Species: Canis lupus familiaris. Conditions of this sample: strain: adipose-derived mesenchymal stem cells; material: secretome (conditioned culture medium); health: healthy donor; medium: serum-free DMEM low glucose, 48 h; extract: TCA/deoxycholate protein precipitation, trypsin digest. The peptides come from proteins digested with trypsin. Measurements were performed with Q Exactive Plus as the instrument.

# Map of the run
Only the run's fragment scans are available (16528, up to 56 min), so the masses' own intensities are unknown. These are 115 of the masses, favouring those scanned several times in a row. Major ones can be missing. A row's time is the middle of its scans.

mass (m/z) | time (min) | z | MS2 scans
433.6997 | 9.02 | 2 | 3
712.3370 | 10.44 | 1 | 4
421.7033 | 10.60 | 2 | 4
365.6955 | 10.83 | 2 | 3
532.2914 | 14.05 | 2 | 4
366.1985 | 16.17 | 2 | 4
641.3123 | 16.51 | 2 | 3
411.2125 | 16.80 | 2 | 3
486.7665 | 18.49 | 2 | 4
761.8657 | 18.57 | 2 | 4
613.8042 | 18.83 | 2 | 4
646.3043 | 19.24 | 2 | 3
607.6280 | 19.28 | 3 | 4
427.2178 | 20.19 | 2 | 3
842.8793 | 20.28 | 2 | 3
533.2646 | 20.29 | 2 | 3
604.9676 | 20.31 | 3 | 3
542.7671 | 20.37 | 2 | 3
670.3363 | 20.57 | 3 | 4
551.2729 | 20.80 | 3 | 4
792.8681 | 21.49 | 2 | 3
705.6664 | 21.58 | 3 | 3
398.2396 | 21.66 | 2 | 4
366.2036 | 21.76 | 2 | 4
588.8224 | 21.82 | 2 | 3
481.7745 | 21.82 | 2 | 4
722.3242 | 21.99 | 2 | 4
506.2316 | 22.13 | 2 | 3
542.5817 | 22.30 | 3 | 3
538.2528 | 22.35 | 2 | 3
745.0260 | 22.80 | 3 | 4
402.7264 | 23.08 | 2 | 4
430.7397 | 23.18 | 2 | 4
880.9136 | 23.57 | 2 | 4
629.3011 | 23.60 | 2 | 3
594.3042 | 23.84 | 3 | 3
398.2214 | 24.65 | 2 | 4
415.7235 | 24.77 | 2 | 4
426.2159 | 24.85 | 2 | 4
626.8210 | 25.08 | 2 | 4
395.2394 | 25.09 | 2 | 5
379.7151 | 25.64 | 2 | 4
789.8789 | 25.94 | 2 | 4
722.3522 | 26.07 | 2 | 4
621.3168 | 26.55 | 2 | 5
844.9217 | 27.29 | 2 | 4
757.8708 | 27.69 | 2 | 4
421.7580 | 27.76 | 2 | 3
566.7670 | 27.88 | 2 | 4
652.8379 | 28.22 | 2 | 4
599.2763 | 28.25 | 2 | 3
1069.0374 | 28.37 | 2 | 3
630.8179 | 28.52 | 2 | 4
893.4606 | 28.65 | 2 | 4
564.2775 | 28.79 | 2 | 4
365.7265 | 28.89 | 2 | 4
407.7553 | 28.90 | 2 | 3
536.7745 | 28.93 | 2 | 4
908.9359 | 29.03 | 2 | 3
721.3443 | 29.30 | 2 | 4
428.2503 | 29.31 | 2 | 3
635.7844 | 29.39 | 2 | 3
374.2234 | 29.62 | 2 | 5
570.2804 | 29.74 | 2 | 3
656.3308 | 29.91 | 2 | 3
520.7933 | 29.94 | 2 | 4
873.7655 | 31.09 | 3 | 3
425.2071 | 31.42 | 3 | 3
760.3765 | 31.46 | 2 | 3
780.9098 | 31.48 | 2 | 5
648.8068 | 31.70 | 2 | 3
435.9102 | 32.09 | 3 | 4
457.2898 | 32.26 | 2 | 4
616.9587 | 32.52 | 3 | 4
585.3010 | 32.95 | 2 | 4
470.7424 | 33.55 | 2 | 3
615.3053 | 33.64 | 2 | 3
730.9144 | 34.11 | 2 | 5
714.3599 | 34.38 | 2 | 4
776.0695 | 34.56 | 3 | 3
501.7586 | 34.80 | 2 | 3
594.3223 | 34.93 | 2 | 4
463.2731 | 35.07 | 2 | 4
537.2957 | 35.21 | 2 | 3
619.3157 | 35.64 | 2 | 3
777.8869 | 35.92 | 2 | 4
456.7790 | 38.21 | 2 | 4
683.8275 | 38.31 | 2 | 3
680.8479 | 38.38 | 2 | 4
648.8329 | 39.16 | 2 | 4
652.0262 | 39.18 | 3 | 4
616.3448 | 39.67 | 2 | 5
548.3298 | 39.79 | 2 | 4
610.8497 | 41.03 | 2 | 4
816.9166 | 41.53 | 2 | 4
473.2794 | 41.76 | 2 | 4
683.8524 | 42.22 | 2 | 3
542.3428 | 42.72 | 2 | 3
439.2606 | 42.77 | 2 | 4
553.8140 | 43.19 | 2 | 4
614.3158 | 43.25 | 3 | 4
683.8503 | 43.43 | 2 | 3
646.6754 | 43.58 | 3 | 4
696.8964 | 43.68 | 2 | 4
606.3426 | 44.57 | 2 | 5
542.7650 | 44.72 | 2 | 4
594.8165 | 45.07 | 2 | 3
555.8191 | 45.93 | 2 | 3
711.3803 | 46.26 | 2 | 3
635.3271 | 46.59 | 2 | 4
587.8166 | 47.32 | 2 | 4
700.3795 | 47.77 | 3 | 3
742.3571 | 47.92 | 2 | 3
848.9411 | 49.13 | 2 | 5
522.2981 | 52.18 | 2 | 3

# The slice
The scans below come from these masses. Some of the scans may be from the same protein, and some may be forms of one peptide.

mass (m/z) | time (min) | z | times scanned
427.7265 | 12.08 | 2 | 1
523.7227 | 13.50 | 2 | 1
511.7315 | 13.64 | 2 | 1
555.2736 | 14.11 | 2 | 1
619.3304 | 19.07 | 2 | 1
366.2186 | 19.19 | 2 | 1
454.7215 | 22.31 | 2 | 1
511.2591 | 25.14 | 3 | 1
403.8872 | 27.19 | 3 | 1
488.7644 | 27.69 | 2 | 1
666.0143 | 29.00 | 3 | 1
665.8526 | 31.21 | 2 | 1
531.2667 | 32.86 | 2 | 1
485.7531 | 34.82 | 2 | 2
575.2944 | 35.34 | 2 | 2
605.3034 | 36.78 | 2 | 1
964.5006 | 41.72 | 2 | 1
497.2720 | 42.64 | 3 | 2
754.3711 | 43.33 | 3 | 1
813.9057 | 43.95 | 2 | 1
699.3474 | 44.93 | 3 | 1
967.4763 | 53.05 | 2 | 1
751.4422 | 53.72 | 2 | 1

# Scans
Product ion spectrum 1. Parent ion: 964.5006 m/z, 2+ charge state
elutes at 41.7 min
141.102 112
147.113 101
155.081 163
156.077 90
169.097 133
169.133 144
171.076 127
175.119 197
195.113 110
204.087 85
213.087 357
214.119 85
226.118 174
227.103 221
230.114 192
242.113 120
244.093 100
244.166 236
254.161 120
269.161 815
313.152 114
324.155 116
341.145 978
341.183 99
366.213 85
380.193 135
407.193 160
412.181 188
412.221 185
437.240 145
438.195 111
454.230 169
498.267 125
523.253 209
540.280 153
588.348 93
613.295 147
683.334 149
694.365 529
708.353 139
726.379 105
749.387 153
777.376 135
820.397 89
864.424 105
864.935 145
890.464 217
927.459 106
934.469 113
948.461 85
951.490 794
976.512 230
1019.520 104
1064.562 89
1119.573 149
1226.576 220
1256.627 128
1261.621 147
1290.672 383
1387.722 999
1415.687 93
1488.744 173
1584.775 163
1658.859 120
Leading candidate: KAPDQPPELPQLDTQHL with an M+1 precursor
Confidence: 99%
From: Nucleobindin-1 (NUCB1, A0A8C0PVG8)
Peak labels: y12 at 1387.722, int. PDQ at 341.145, y2 at 269.161, y8 at 951.490, y12 2+ at 694.365, y11 at 1290.672, int. PD at 213.087, b9 at 976.512, int. PE at 227.103, b5-NH3 at 523.253, int. TQ at 230.114, int. APDQ at 412.181, b4 at 412.221, int. QP at 226.118, int. PQLD at 454.230, b5 at 540.280, y13-H2O 2+ at 749.387, int. PQLDTQ at 683.334, y5 at 613.295, int. PPEL at 437.240, y3-NH3 at 380.193, int. AP at 169.097, y4 at 498.267, int. PPE at 324.155, y8-NH3 at 934.469, int. AP-CO at 141.102, int. PP at 195.113, y6 at 726.379, int. DQ at 244.093

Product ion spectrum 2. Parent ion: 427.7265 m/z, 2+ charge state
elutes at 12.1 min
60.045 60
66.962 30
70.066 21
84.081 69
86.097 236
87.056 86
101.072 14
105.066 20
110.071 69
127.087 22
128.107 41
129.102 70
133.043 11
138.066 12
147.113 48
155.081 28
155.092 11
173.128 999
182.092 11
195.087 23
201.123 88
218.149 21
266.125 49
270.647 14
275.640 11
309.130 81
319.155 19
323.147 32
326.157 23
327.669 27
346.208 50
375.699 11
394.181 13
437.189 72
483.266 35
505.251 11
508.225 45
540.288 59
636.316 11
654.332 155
Leading candidate: SINGHQAK
Confidence: 99%
From: Galectin-3-binding protein (CANT1, A0A8I3NHK6)
Peak labels: a2 at 173.128, immonium L/I at 86.097, y6 at 654.332, b2 at 201.123, immonium N at 87.056, int. NGH at 309.130, int. NGHQ at 437.189, y1-H2O at 129.102, immonium K-NH3 at 84.081, immonium H at 110.071, a1 at 60.045, y5 at 540.288, y3 at 346.208, int. HQ at 266.125, y1 at 147.113, y4 at 483.266, int. GHQ at 323.147, y6 2+ at 327.669, int. GH at 195.087, y2 at 218.149, b6 2+ at 319.155, immonium Q at 101.072, y5 2+ at 270.647, int. GHQA at 394.181, y7-NH3 2+ at 375.699

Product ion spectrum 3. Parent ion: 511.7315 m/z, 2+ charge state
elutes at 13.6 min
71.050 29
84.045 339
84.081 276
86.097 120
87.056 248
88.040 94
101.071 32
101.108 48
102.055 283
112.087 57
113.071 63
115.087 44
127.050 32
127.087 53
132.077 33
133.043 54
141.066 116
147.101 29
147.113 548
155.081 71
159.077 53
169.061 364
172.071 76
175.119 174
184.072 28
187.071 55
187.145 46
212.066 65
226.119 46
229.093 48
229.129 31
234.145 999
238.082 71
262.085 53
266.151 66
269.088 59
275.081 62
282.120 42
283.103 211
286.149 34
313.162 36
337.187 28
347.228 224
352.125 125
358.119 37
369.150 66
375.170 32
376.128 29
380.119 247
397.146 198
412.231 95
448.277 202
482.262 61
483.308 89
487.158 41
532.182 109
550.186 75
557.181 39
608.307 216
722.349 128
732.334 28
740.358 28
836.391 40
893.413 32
Leading candidate: EGNNC[Carbamidomethyl]TLSK
Confidence: 99%
From: Protein S100-A11 (A0A8C0MW56)
Peak labels: y2 at 234.145, y1 at 147.113, b2-H2O at 169.061, immonium E-H2O at 84.045, a1 at 102.055, immonium K-NH3 at 84.081, immonium N at 87.056, y3 at 347.228, y5 at 608.307, b3-H2O at 283.103, y4 at 448.277, b4-H2O at 397.146, y6 at 722.349, immonium L/I at 86.097, int. GN at 172.071, int. NC[Carbamidomethyl] at 275.081, b2 at 187.071, immonium C(cam) at 133.043, int. C[Carbamidomethyl]T at 262.085, a2 at 159.077, immonium K at 101.108, int. NN at 229.093, y7 at 836.391, b5-H2O at 557.181, int. NC[Carbamidomethyl]T-H2O at 358.119, y8 at 893.413, int. C[Carbamidomethyl]TL at 375.170, int. NC[Carbamidomethyl]T at 376.128

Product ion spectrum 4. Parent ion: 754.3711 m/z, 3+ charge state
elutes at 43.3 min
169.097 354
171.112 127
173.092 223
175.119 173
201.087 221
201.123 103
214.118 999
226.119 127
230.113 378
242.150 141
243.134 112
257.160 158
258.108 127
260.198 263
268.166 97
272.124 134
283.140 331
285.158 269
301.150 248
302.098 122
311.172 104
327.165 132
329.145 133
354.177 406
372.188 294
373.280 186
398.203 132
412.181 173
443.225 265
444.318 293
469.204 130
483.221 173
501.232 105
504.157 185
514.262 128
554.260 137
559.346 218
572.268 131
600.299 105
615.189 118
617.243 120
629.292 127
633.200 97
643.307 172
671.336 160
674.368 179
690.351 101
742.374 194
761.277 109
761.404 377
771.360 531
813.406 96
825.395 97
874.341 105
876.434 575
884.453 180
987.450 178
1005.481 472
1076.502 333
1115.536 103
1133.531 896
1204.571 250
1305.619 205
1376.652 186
Leading candidate: AAAASAAEAGIATAGAEDSDDALLK with an M+1 precursor
Confidence: 99%
From: 26S proteasome non-ATPase regulatory subunit 4 (PSMD4, A0A8I3PB85)
Peak labels: b3 at 214.118, y11 at 1133.531, y8 at 876.434, b10 at 771.360, y9 at 1005.481, b5-H2O at 354.177, int. AAS at 230.113, y7 at 761.404, y10 at 1076.502, b5 at 372.188, y4 at 444.318, b4 at 285.158, b6 at 443.225, y2 at 260.198, y12 at 1204.571, int. AAAS at 301.150, int. AT at 173.092, int. AE at 201.087, y5 at 559.346, y13 at 1305.619, y14 at 1376.652, y3 at 373.280, b11 at 884.453, y6 at 674.368, y9-H2O at 987.450, b8 at 643.307, a4 at 257.160, int. AGI at 242.150, int. AAE at 272.124, int. AEAG at 329.145, b7 at 514.262, int. GI at 171.112, int. EAG at 258.108, int. DDA at 302.098, y11-H2O at 1115.536

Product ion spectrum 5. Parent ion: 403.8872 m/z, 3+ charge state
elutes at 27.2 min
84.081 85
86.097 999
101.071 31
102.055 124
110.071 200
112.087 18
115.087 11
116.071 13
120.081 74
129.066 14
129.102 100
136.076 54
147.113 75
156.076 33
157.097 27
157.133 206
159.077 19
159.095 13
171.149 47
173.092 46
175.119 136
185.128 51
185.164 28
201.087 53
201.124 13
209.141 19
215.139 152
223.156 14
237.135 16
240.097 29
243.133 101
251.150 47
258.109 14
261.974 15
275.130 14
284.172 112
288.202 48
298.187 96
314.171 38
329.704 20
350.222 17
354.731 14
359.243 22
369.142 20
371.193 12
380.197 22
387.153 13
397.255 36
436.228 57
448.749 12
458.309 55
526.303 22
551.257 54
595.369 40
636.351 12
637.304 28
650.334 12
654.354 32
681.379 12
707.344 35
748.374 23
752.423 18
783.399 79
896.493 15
Leading candidate: LEAIEQELHK
Confidence: 99%
From: Glutaminyl-peptide cyclotransferase (QPCT, A0A8C0MFH1)
Peak labels: immonium L/I at 86.097, int. AI-CO at 157.133, immonium H at 110.071, a2 at 215.139, immonium E at 102.055, y2 at 284.172, b2 at 243.133, y1-H2O at 129.102, immonium K-NH3 at 84.081, y6 at 783.399, y1 at 147.113, int. EA at 201.087, int. AI at 185.128, int. LH at 251.150, int. EA-CO at 173.092, b3 at 314.171, y3 at 397.255, y5 at 654.354, immonium Q at 101.071, int. EQ-H2O at 240.097, y4 at 526.303, int. EQE-H2O at 369.142, y7 at 896.493, int. LH-CO at 223.156, int. EQ at 258.109, int. EQE at 387.153, int. IEQ at 371.193, y7 2+ at 448.749, y5-H2O at 636.351

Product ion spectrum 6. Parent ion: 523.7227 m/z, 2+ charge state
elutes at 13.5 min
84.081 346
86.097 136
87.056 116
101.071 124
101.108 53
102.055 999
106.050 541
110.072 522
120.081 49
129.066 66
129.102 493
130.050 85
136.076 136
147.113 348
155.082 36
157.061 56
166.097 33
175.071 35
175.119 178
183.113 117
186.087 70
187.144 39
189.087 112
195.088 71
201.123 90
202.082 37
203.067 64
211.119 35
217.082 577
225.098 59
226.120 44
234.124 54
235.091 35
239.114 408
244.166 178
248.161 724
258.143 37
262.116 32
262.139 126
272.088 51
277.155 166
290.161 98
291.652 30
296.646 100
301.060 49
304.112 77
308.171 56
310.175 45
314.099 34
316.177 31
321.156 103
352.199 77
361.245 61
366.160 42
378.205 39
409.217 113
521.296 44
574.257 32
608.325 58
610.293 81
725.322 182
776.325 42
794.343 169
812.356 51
Leading candidate: HTLGNSDSES
Confidence: 99%
From: a variant or close relative of Ferritin heavy chain (FTH1, Q95MP7)
Peak labels: immonium E at 102.055, y2-H2O at 217.082, y1 at 106.050, immonium H at 110.072, b2 at 239.114, b7 at 725.322, b8-H2O at 794.343, immonium L/I at 86.097, b5 2+ at 262.139, immonium N at 87.056, b4 at 409.217, b6-H2O 2+ at 296.646, b6 at 610.293, y3-H2O at 304.112, b3 at 352.199, b8 at 812.356, y2 at 235.091, a2 at 211.119

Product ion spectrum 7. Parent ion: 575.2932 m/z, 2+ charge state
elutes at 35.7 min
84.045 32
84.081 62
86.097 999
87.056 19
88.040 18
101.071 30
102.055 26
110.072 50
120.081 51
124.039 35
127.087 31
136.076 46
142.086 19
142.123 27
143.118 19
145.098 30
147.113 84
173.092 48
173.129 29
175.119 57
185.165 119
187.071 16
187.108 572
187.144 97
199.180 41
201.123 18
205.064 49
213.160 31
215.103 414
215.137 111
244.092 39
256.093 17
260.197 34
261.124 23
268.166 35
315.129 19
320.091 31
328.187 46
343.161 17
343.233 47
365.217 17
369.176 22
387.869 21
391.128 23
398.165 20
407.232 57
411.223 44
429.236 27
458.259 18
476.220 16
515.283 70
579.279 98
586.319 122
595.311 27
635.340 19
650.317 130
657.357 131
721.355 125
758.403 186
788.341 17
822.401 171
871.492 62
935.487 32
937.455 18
Leading candidate: DVITAAGDM[Oxidation]LK
Confidence: 99%
From: Prosaposin (A0A8C0N508)
Peak labels: immonium L/I at 86.097, a2 at 187.108, b2 at 215.103, y8-CH4SO at 758.403, y8 at 822.401, y7-CH4SO at 657.357, y6 at 650.317, y7 at 721.355, y6-CH4SO at 586.319, int. VI-CO at 185.165, int. IT at 215.137, y5 at 579.279, int. IT-CO at 187.144, y1 at 147.113, y5-CH4SO at 515.283, y9-CH4SO at 871.492, immonium K-NH3 at 84.081, y3 at 407.232, int. TA at 173.092, y3-CH4SO at 343.233, b3 at 328.187, b4-H2O at 411.223, int. AGD at 244.092, y2 at 260.197, y9 at 935.487, int. GDM[Oxidation] at 320.091, int. VI at 213.160, int. TA-CO at 145.098, b4 at 429.236, int. AGDM[Oxidation] at 391.128, int. AAGD at 315.129, y4-CH4SO at 458.259, a1 at 88.040

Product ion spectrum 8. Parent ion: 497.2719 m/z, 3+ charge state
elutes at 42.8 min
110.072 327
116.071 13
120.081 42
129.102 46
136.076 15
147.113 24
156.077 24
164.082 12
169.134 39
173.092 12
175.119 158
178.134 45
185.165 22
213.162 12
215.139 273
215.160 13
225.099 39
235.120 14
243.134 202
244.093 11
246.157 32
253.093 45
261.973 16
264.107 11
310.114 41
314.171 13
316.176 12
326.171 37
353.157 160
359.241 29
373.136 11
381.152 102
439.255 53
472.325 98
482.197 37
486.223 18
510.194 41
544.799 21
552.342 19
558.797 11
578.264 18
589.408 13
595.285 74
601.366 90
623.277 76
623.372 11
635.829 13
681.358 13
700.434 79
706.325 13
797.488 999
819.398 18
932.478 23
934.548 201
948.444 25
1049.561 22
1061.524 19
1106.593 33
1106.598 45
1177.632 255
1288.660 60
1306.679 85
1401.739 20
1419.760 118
Leading candidate: none found

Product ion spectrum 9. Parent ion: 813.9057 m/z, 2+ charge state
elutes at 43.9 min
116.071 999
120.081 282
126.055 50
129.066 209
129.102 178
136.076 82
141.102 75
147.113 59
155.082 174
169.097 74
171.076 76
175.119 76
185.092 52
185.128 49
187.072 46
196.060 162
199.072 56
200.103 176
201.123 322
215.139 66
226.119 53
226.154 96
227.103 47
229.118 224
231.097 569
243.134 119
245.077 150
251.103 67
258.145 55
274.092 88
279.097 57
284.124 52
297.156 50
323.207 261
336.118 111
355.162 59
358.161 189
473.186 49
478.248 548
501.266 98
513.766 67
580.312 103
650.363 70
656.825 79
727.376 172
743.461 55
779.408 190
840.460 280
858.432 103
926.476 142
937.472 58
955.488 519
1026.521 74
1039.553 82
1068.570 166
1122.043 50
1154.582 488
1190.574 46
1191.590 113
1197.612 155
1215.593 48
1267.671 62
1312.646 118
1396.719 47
Leading candidate: GAAPPKQEFLDIEDP
Confidence: 99%
From: Galectin-3-binding protein (CANT1, A0A8I3NHK6)
Peak labels: y1 at 116.071, y2 at 231.097, b11 at 1154.582, immonium F at 120.081, int. PPK at 323.207, b2 at 129.066, b8 at 779.408, int. DIE at 358.161, b3 at 200.103, int. PPKQEF at 727.376, b9 at 926.476, y11-H2O at 1312.646, int. PPKQE at 580.312, b10 at 1039.553, y11-H2O 2+ at 656.825, b7 at 650.363, b12 at 1267.671, b4 at 297.156, int. DIED at 473.186, y10-H2O at 1215.593, b13 at 1396.719

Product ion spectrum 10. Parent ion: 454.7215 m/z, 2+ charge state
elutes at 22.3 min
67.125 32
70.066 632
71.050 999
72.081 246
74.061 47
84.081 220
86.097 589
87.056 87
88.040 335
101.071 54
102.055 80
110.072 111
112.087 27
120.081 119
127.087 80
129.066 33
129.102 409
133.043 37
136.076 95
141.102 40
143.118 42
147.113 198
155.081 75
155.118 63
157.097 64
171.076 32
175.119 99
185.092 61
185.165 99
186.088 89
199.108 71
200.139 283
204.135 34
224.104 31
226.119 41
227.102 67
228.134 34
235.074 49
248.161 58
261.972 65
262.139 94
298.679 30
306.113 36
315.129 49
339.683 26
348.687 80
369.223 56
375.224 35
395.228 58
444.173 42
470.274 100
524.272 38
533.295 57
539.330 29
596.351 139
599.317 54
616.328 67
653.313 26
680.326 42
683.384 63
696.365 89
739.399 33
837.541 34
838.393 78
Leading candidate: no peptide assigned

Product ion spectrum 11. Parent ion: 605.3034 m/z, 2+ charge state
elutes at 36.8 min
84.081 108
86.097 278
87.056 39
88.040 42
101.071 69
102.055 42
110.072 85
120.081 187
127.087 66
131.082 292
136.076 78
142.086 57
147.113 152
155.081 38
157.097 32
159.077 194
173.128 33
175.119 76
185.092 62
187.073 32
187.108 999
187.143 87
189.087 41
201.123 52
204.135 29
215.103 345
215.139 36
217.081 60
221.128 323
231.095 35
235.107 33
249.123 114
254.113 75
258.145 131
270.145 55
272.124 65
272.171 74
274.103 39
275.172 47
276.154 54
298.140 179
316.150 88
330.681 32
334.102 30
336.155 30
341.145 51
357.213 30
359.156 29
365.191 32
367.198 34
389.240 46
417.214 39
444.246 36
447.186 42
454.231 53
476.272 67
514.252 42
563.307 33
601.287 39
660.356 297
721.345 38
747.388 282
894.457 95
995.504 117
Leading candidate: DVTFSPSSIEK
Confidence: 99%
From: Mesencephalic astrocyte derived neurotrophic factor (MANF, A0A8C0YYF9)
Peak labels: a2 at 187.108, b2 at 215.103, int. TF-CO at 221.128, y6 at 660.356, y7 at 747.388, immonium L/I at 86.097, immonium F at 120.081, b3-H2O at 298.140, y1 at 147.113, y2-H2O at 258.145, y9 at 995.504, int. TF at 249.123, immonium K-NH3 at 84.081, y8 at 894.457, b3 at 316.150, int. SPS-H2O at 254.113, y4 at 476.272, int. SPS at 272.124, int. SP at 185.092, y2 at 276.154, int. VT at 201.123, y3 at 389.240, int. PSSIE at 514.252, a1 at 88.040, immonium E at 102.055, int. FS at 235.107, int. VT-CO at 173.128, y5 at 563.307, y6 2+ at 330.681, int. SP-CO at 157.097, y7-H2O 2+ at 365.191, int. TFS at 336.155, int. SPSS at 359.156

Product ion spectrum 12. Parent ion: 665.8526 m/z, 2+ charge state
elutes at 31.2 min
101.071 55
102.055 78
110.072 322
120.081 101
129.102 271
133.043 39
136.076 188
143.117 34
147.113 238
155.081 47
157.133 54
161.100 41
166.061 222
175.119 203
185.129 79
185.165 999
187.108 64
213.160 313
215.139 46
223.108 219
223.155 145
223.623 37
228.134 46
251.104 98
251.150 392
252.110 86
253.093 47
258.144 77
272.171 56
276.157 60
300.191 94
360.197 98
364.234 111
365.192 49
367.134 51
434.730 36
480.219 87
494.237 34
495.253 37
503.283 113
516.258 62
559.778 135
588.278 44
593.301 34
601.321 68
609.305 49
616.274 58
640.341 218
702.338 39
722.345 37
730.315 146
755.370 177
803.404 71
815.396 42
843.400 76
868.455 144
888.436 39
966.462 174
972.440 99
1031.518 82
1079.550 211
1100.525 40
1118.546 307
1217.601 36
Leading candidate: LVSYLDHNLEK
Confidence: 99%
From: Prosaposin (A0A8C0N508)
Peak labels: a2 at 185.165, immonium H at 110.072, b2 at 213.160, y9 at 1118.546, y1-H2O at 129.102, y1 at 147.113, int. SY-CO at 223.108, y5 at 640.341, immonium Y at 136.076, y6 at 755.370, y7 at 868.455, y9 2+ at 559.778, y4 at 503.283, int. SY at 251.104, b3 at 300.191, int. LDHN at 480.219, int. HN at 252.110, y8 at 1031.518, immonium E at 102.055, y2-H2O at 258.144, int. VS at 187.108, y8 2+ at 516.258, y2 at 276.157, int. DHN at 367.134, int. HNL at 365.192, y10 2+ at 609.305, int. DH at 253.093, int. NL at 228.134, y9-H2O at 1100.525, y10 at 1217.601, y7 2+ at 434.730, int. HNLE at 494.237

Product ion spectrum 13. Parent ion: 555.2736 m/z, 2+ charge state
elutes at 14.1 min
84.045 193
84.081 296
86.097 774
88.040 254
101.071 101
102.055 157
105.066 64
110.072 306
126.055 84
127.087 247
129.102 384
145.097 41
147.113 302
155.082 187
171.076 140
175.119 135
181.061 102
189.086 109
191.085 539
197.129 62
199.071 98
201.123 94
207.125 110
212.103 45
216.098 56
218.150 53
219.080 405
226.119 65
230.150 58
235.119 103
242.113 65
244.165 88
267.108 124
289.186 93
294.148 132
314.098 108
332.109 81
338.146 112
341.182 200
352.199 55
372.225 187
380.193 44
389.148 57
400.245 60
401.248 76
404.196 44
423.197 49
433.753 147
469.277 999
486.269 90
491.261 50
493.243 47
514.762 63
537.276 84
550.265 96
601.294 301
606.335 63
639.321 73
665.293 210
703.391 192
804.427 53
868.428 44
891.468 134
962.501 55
Leading candidate: M[Oxidation]ASTPHPPGAK
Confidence: 99%
From: Glutaminyl-peptide cyclotransferase (QPCT, A0A8C0MFH1)
Peak labels: y5 at 469.277, a2 at 191.085, b2 at 219.080, y1-H2O at 129.102, immonium H at 110.072, y1 at 147.113, immonium K-NH3 at 84.081, y7 at 703.391, b2-CH4SO at 155.082, y4 at 372.225, y9 at 891.468, y2-NH3 at 201.123, b3-CH4SO at 242.113, int. PGA at 226.119, y6 at 606.335, b4-H2O at 389.148, y10 at 962.501, y7 2+ at 352.199, y8 at 804.427, y2 at 218.150, int. STPH at 423.197

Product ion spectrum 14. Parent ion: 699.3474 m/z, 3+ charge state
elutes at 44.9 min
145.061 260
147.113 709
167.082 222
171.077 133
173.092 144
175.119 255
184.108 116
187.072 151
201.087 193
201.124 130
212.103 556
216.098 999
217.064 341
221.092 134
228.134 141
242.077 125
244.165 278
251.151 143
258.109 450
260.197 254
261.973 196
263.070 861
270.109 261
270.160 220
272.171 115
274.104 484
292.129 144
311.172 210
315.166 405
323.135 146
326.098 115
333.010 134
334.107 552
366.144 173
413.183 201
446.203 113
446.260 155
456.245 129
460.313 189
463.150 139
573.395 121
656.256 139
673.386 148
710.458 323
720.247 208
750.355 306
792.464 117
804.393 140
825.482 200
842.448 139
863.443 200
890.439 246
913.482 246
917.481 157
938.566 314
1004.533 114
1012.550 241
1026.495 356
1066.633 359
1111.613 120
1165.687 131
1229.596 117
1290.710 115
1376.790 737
Leading candidate: M[Oxidation]DAEQEPNVQLDHLSLLK
Confidence: 99%
From: Nucleobindin-1 (NUCB1, A0A8C0PVG8)
Peak labels: b2 at 263.070, y12 at 1376.790, y1 at 147.113, b3 at 334.107, y9 at 1066.633, y6 at 710.458, y8 at 938.566, b3-CH4SO at 270.109, y2 at 260.197, int. PNV at 311.172, b6 at 720.247, y7 at 825.482, y4 at 460.313, y16 2+ at 917.481, b4 at 463.150, b6-CH4SO at 656.256, y10 at 1165.687, int. VQLD at 456.245, y5 at 573.395

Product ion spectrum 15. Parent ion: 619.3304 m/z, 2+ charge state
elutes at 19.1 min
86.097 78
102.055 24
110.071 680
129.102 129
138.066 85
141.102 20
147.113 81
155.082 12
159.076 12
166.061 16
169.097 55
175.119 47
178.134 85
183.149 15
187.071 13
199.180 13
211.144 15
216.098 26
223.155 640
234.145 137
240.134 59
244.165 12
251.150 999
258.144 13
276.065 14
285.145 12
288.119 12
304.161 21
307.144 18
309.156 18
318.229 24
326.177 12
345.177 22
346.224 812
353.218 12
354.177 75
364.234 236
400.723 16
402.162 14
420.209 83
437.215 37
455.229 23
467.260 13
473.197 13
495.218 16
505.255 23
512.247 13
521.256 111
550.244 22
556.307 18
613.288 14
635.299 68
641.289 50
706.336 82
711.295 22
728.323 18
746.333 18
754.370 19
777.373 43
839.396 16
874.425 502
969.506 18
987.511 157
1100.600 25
Leading candidate: HLIPAANTGESK
Confidence: 99%
From: 14-3-3 protein epsilon (YWHAE, A0A8I3NMG3)
Peak labels: b2 at 251.150, b3-H2O at 346.224, immonium H at 110.071, a2 at 223.155, y9 at 874.425, b3 at 364.234, y10 at 987.511, y2 at 234.145, y1-H2O at 129.102, y5 at 521.256, y4 at 420.209, y7 at 706.336, y1 at 147.113, immonium L/I at 86.097, int. PAAN at 354.177, y6 at 635.299, int. PAA at 240.134, int. PA at 169.097, y8 at 777.373, int. NT at 216.098, y11 at 1100.600, immonium E at 102.055, y3-H2O at 345.177, int. PA-CO at 141.102, y10-H2O at 969.506, b8-H2O 2+ at 400.723, int. IP-CO at 183.149, int. IP at 211.144, int. NTGE at 402.162, int. GE at 187.071, int. PAANTG at 512.247, int. TGE at 288.119, int. TG at 159.076, int. IPAA at 353.218

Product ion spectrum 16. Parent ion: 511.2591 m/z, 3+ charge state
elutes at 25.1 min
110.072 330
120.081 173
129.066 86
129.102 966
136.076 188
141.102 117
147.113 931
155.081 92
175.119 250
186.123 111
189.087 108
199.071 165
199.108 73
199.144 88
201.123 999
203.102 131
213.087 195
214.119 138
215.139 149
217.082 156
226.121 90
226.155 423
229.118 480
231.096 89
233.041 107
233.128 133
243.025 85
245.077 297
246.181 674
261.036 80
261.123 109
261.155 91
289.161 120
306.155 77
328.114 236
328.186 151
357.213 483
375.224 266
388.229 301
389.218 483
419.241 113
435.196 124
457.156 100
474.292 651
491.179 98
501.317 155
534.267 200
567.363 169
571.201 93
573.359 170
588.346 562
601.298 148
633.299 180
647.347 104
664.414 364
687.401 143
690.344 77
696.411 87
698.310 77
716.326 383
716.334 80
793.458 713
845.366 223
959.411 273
Leading candidate: KPYPDDENVVEVK
Confidence: 99%
From: Aminopeptidase (NPEPPS, A0A8C0M3C8)
Peak labels: y1-H2O at 129.102, y1 at 147.113, y2 at 246.181, y4 at 474.292, y3-H2O at 357.213, b3 at 389.218, b2 at 226.155, b6 at 716.326, b8 at 959.411, y3 at 375.224, int. PDD at 328.114, b7 at 845.366, immonium Y at 136.076, y5 at 573.359, int. VVE at 328.186, b5 at 601.298, y6 at 687.401, int. PDDE at 457.156, int. YPDD at 491.179, int. PDDEN at 571.201, b6-H2O at 698.310

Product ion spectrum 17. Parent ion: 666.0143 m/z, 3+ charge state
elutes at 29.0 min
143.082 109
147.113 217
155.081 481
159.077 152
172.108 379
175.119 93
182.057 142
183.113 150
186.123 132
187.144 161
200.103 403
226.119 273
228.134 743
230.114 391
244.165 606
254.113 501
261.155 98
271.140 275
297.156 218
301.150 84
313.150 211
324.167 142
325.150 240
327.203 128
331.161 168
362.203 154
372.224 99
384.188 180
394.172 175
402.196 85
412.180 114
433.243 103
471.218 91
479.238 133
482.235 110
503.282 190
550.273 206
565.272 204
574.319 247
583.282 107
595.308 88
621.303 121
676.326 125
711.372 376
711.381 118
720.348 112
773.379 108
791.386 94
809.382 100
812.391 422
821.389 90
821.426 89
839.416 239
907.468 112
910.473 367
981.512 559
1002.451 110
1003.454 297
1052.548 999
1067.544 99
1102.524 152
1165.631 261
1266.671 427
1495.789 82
Leading candidate: not identified

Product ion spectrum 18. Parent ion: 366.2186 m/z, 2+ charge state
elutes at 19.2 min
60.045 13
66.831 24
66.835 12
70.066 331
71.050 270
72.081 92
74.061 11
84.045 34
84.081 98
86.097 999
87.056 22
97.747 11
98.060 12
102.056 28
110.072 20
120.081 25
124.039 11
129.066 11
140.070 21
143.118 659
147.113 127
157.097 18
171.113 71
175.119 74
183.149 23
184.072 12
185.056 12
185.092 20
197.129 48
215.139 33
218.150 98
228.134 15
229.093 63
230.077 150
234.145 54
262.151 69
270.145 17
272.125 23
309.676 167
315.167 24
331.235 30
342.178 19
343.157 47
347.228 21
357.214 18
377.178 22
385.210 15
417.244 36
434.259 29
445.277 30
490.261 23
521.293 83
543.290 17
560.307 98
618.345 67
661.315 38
Leading candidate: LPSSLSK
Confidence: 99%
From: Prosaposin (A0A8C0N508)
Peak labels: immonium L/I at 86.097, immonium P at 70.066, y6 2+ at 309.676, y1 at 147.113, immonium K-NH3 at 84.081, y5 at 521.293, y6 at 618.345, y2 at 234.145, y4 at 434.259, int. PSS at 272.125, a2 at 183.149, y3 at 347.228, int. PS at 185.092, int. PS-CO at 157.097, precursor-H2O 2+ at 357.214, b4 at 385.210, immonium S at 60.045

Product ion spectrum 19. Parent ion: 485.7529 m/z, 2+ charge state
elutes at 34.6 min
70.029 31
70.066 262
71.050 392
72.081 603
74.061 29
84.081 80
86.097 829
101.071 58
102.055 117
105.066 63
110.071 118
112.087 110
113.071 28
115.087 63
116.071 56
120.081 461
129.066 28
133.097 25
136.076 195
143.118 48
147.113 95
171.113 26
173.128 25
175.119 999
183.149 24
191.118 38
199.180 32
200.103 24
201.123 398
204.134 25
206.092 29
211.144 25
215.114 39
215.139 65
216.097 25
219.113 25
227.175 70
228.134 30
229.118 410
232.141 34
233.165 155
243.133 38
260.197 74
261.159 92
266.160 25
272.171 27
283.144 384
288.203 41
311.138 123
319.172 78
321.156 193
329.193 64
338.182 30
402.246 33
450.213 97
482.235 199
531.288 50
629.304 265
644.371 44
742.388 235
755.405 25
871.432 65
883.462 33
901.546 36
Leading candidate: VEIFYSGR
Confidence: 99%
From: Galectin-3-binding protein (CANT1, A0A8I3NHK6)
Peak labels: y1 at 175.119, immonium L/I at 86.097, immonium V at 72.081, immonium F at 120.081, b2 at 229.118, a2 at 201.123, int. FY-CO at 283.144, y5 at 629.304, y6 at 742.388, y4 at 482.235, immonium Y at 136.076, int. IF-CO at 233.165, int. FY at 311.138, immonium E at 102.055, immonium R-NH3 at 112.087, int. IF at 261.159, y3 at 319.172, int. EI-CO at 215.139, y7 at 871.432, y2-NH3 at 215.114, int. EI at 243.133, y2 at 232.141

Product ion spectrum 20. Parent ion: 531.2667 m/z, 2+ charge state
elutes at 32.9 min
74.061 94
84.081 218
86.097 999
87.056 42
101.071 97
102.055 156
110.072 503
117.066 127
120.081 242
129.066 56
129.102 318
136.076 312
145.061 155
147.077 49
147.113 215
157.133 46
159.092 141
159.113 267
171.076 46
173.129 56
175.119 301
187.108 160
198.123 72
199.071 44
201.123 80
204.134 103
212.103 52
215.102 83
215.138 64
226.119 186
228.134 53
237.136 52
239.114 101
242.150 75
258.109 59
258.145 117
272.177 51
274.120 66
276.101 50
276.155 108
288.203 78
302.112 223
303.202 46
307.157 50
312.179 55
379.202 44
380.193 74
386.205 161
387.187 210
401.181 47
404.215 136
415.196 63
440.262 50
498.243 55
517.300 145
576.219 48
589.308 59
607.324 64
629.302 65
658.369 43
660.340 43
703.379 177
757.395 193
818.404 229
Leading candidate: GSVDWIQEK
Confidence: 99%
From: Glutaminyl-peptide cyclotransferase (QPCT, A0A8C0MFH1)
Peak labels: immonium L/I at 86.097, y1-H2O at 129.102, y6 at 818.404, immonium K-NH3 at 84.081, y1 at 147.113, y3-NH3 at 387.187, b3-H2O at 226.119, y5 at 703.379, y3-H2O at 386.205, immonium E at 102.055, b2 at 145.061, y4 at 517.300, immonium W at 159.092, y3 at 404.215, a2 at 117.066, y2-H2O at 258.145, y2 at 276.155, immonium Q at 101.071, int. DWI at 415.196, int. VDW at 401.181
Further peaks fit a co-eluting peptide: HTFSGVASVESSSGEAFHVGK, 4+, precursor 530.76. Ions: y2 at 204.134, b2 at 239.114, y3 at 303.202, y4 at 440.262, b6 at 629.302, y6 at 658.369

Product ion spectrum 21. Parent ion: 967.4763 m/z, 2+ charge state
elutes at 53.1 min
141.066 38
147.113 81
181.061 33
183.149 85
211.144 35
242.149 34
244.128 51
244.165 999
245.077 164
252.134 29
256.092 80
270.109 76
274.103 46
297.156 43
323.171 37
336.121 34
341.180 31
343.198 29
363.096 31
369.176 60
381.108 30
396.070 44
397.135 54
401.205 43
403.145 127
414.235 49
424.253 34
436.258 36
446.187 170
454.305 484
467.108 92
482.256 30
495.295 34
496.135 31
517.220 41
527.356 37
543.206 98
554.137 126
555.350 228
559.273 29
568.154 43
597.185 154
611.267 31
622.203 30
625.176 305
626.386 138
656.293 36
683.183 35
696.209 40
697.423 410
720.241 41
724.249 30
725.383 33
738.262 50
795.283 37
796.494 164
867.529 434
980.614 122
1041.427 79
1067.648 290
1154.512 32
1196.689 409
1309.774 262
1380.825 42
Leading candidate: GTDEC[Trioxidation]AIESIAVAATPIPK
Confidence: 90%
From: Dipeptidyl peptidase 1 (CTSC, O97578)
Peak labels: y2 at 244.165, y4 at 454.305, y9 at 867.529, y7 at 697.423, y12 at 1196.689, b6 at 625.176, y11 at 1067.648, y13 at 1309.774, y5 at 555.350, y8 at 796.494, int. DE at 245.077, a6 at 597.185, y6 at 626.386, b4 at 403.145, b5 at 554.137, y10 at 980.614, int. DEC[Trioxidation]A at 467.108, int. PI-CO at 183.149, y1 at 147.113, b3-H2O at 256.092, int. AAT at 244.128, b7 at 738.262, b3 at 274.103, int. DEC[Trioxidation] at 396.070, int. AIES at 401.205, b2-H2O at 141.066, int. PI at 211.144, int. AVA at 242.149, int. C[Trioxidation]AI at 336.121, int. AATP at 341.180, int. VAAT at 343.198

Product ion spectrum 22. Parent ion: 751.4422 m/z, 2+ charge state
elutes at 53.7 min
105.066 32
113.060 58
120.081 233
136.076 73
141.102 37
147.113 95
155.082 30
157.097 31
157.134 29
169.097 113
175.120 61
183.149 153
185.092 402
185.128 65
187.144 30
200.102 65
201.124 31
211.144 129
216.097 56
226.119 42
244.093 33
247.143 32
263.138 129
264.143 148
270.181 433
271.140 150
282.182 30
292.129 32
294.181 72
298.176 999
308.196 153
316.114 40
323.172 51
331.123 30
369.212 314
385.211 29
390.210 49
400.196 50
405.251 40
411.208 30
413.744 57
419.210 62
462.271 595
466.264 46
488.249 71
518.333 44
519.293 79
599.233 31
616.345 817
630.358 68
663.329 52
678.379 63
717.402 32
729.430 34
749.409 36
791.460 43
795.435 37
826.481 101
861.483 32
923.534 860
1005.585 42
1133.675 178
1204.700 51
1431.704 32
Leading candidate: [Acetyl]-AALAPLPPLPPQFK
Confidence: 99%
From: Vacuolar protein sorting-associated protein VTA1 homolog (VTA1, A0A8C0PW95)
Peak labels: b3 at 298.176, y8 at 923.534, y5 at 616.345, y8 2+ at 462.271, a3 at 270.181, b2 at 185.092, b4 at 369.212, immonium F at 120.081, y10 at 1133.675, int. PL-CO at 183.149, int. PLP at 308.196, int. PL at 211.144, int. AP at 169.097, y7 at 826.481, y1 at 147.113, y4 at 519.293, y2 at 294.181, int. PPLPPQ at 630.358, int. AL at 185.128, y7 2+ at 413.744, int. PPQ at 323.172, y11 at 1204.700, b5 at 466.264, int. PLPPL at 518.333, int. PQ at 226.119, int. PLPP at 405.251, int. AP-CO at 141.102, y6 at 729.430, a2 at 157.097, int. LAP at 282.182, int. AL-CO at 157.134

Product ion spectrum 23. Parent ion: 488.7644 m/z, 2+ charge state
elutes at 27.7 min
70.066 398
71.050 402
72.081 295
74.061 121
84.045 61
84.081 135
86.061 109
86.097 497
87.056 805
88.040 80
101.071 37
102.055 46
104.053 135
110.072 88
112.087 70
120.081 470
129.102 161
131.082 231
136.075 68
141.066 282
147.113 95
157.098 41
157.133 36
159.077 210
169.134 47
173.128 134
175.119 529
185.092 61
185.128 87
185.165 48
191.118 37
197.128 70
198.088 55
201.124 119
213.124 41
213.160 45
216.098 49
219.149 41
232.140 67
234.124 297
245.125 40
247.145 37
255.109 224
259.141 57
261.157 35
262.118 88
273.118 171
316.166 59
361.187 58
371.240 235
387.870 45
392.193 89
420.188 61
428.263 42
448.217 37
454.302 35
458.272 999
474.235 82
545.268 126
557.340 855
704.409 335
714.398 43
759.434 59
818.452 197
Leading candidate: GTNFVSPVR
Confidence: 99%
From: Dipeptidyl peptidase 1 (CTSC, O97578)
Peak labels: y4 at 458.272, y5 at 557.340, immonium N at 87.056, y1 at 175.119, immonium F at 120.081, immonium P at 70.066, y6 at 704.409, int. NF-CO at 234.124, immonium V at 72.081, b2-H2O at 141.066, y3 at 371.240, a2 at 131.082, b3-H2O at 255.109, b2 at 159.077, y7 at 818.452, b3 at 273.118, immonium T at 74.061, a4 at 392.193, int. NF at 262.118, immonium R-NH3 at 112.087, int. PV at 197.128, b4 at 420.188, int. SP at 185.092, int. NFV at 361.187, int. TN-H2O at 198.088, int. TN at 216.098, int. PV-CO at 169.134, int. SP-CO at 157.098, int. FV-CO at 219.149, a3 at 245.125, int. FV at 247.145, int. NFVS at 448.217

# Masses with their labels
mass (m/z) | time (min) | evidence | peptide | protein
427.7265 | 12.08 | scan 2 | SINGHQAK | CANT1
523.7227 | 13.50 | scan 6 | HTLGNSDSES | a variant or close relative of FTH1
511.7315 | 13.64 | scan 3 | EGNNC[Carbamidomethyl]TLSK | Protein S100-A11 (A0A8C0MW56)
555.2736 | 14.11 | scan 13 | M[Oxidation]ASTPHPPGAK | QPCT
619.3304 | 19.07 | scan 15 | HLIPAANTGESK | YWHAE
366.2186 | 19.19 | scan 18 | LPSSLSK | Prosaposin (A0A8C0N508)
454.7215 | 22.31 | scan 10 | unknown | -
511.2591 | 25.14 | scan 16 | KPYPDDENVVEVK | NPEPPS
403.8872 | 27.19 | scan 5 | LEAIEQELHK | QPCT
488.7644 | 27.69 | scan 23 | GTNFVSPVR | CTSC
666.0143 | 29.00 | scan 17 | unknown | -
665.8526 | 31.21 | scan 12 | LVSYLDHNLEK | Prosaposin (A0A8C0N508)
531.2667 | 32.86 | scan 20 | GSVDWIQEK | QPCT
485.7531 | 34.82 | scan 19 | VEIFYSGR | CANT1
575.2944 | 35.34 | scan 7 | DVITAAGDM[Oxidation]LK | Prosaposin (A0A8C0N508)
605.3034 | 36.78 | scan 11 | DVTFSPSSIEK | MANF
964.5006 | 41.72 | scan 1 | KAPDQPPELPQLDTQHL with an M+1 precursor | NUCB1
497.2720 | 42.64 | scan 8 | unknown | -
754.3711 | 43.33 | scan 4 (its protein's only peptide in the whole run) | AAAASAAEAGIATAGAEDSDDALLK with an M+1 precursor | PSMD4 (rests on one peptide)
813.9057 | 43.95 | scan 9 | GAAPPKQEFLDIEDP | CANT1
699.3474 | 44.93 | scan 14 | M[Oxidation]DAEQEPNVQLDHLSLLK | NUCB1
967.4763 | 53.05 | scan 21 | GTDEC[Trioxidation]AIESIAVAATPIPK | CTSC
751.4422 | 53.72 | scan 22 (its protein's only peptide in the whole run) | [Acetyl]-AALAPLPPLPPQFK | VTA1 (rests on one peptide)

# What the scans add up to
- Scans 1 and 14: 2 peptides of Nucleobindin-1 (NUCB1, A0A8C0PVG8). These scans cover residues 116-133 and 441-457 of its 457 residues.
- Scans 2, 9 and 19: 3 peptides of Galectin-3-binding protein (CANT1, A0A8I3NHK6). These scans cover residues 328-335, 679-686 and 703-717 of its 717 residues.
- Scans 5, 13 and 20: 3 peptides of Glutaminyl-peptide cyclotransferase (QPCT, A0A8C0MFH1). These scans cover residues 33-41, 224-234 and 272-281 of its 362 residues.
- Scans 7, 12 and 18: 3 peptides of Prosaposin (A0A8C0N508). These scans cover residues 68-78, 352-358 and 418-428 of its 527 residues.
- Scans 21 and 23: 2 peptides of Dipeptidyl peptidase 1 (CTSC, O97578). These scans cover residues 215-223 and 416-434 of its 435 residues.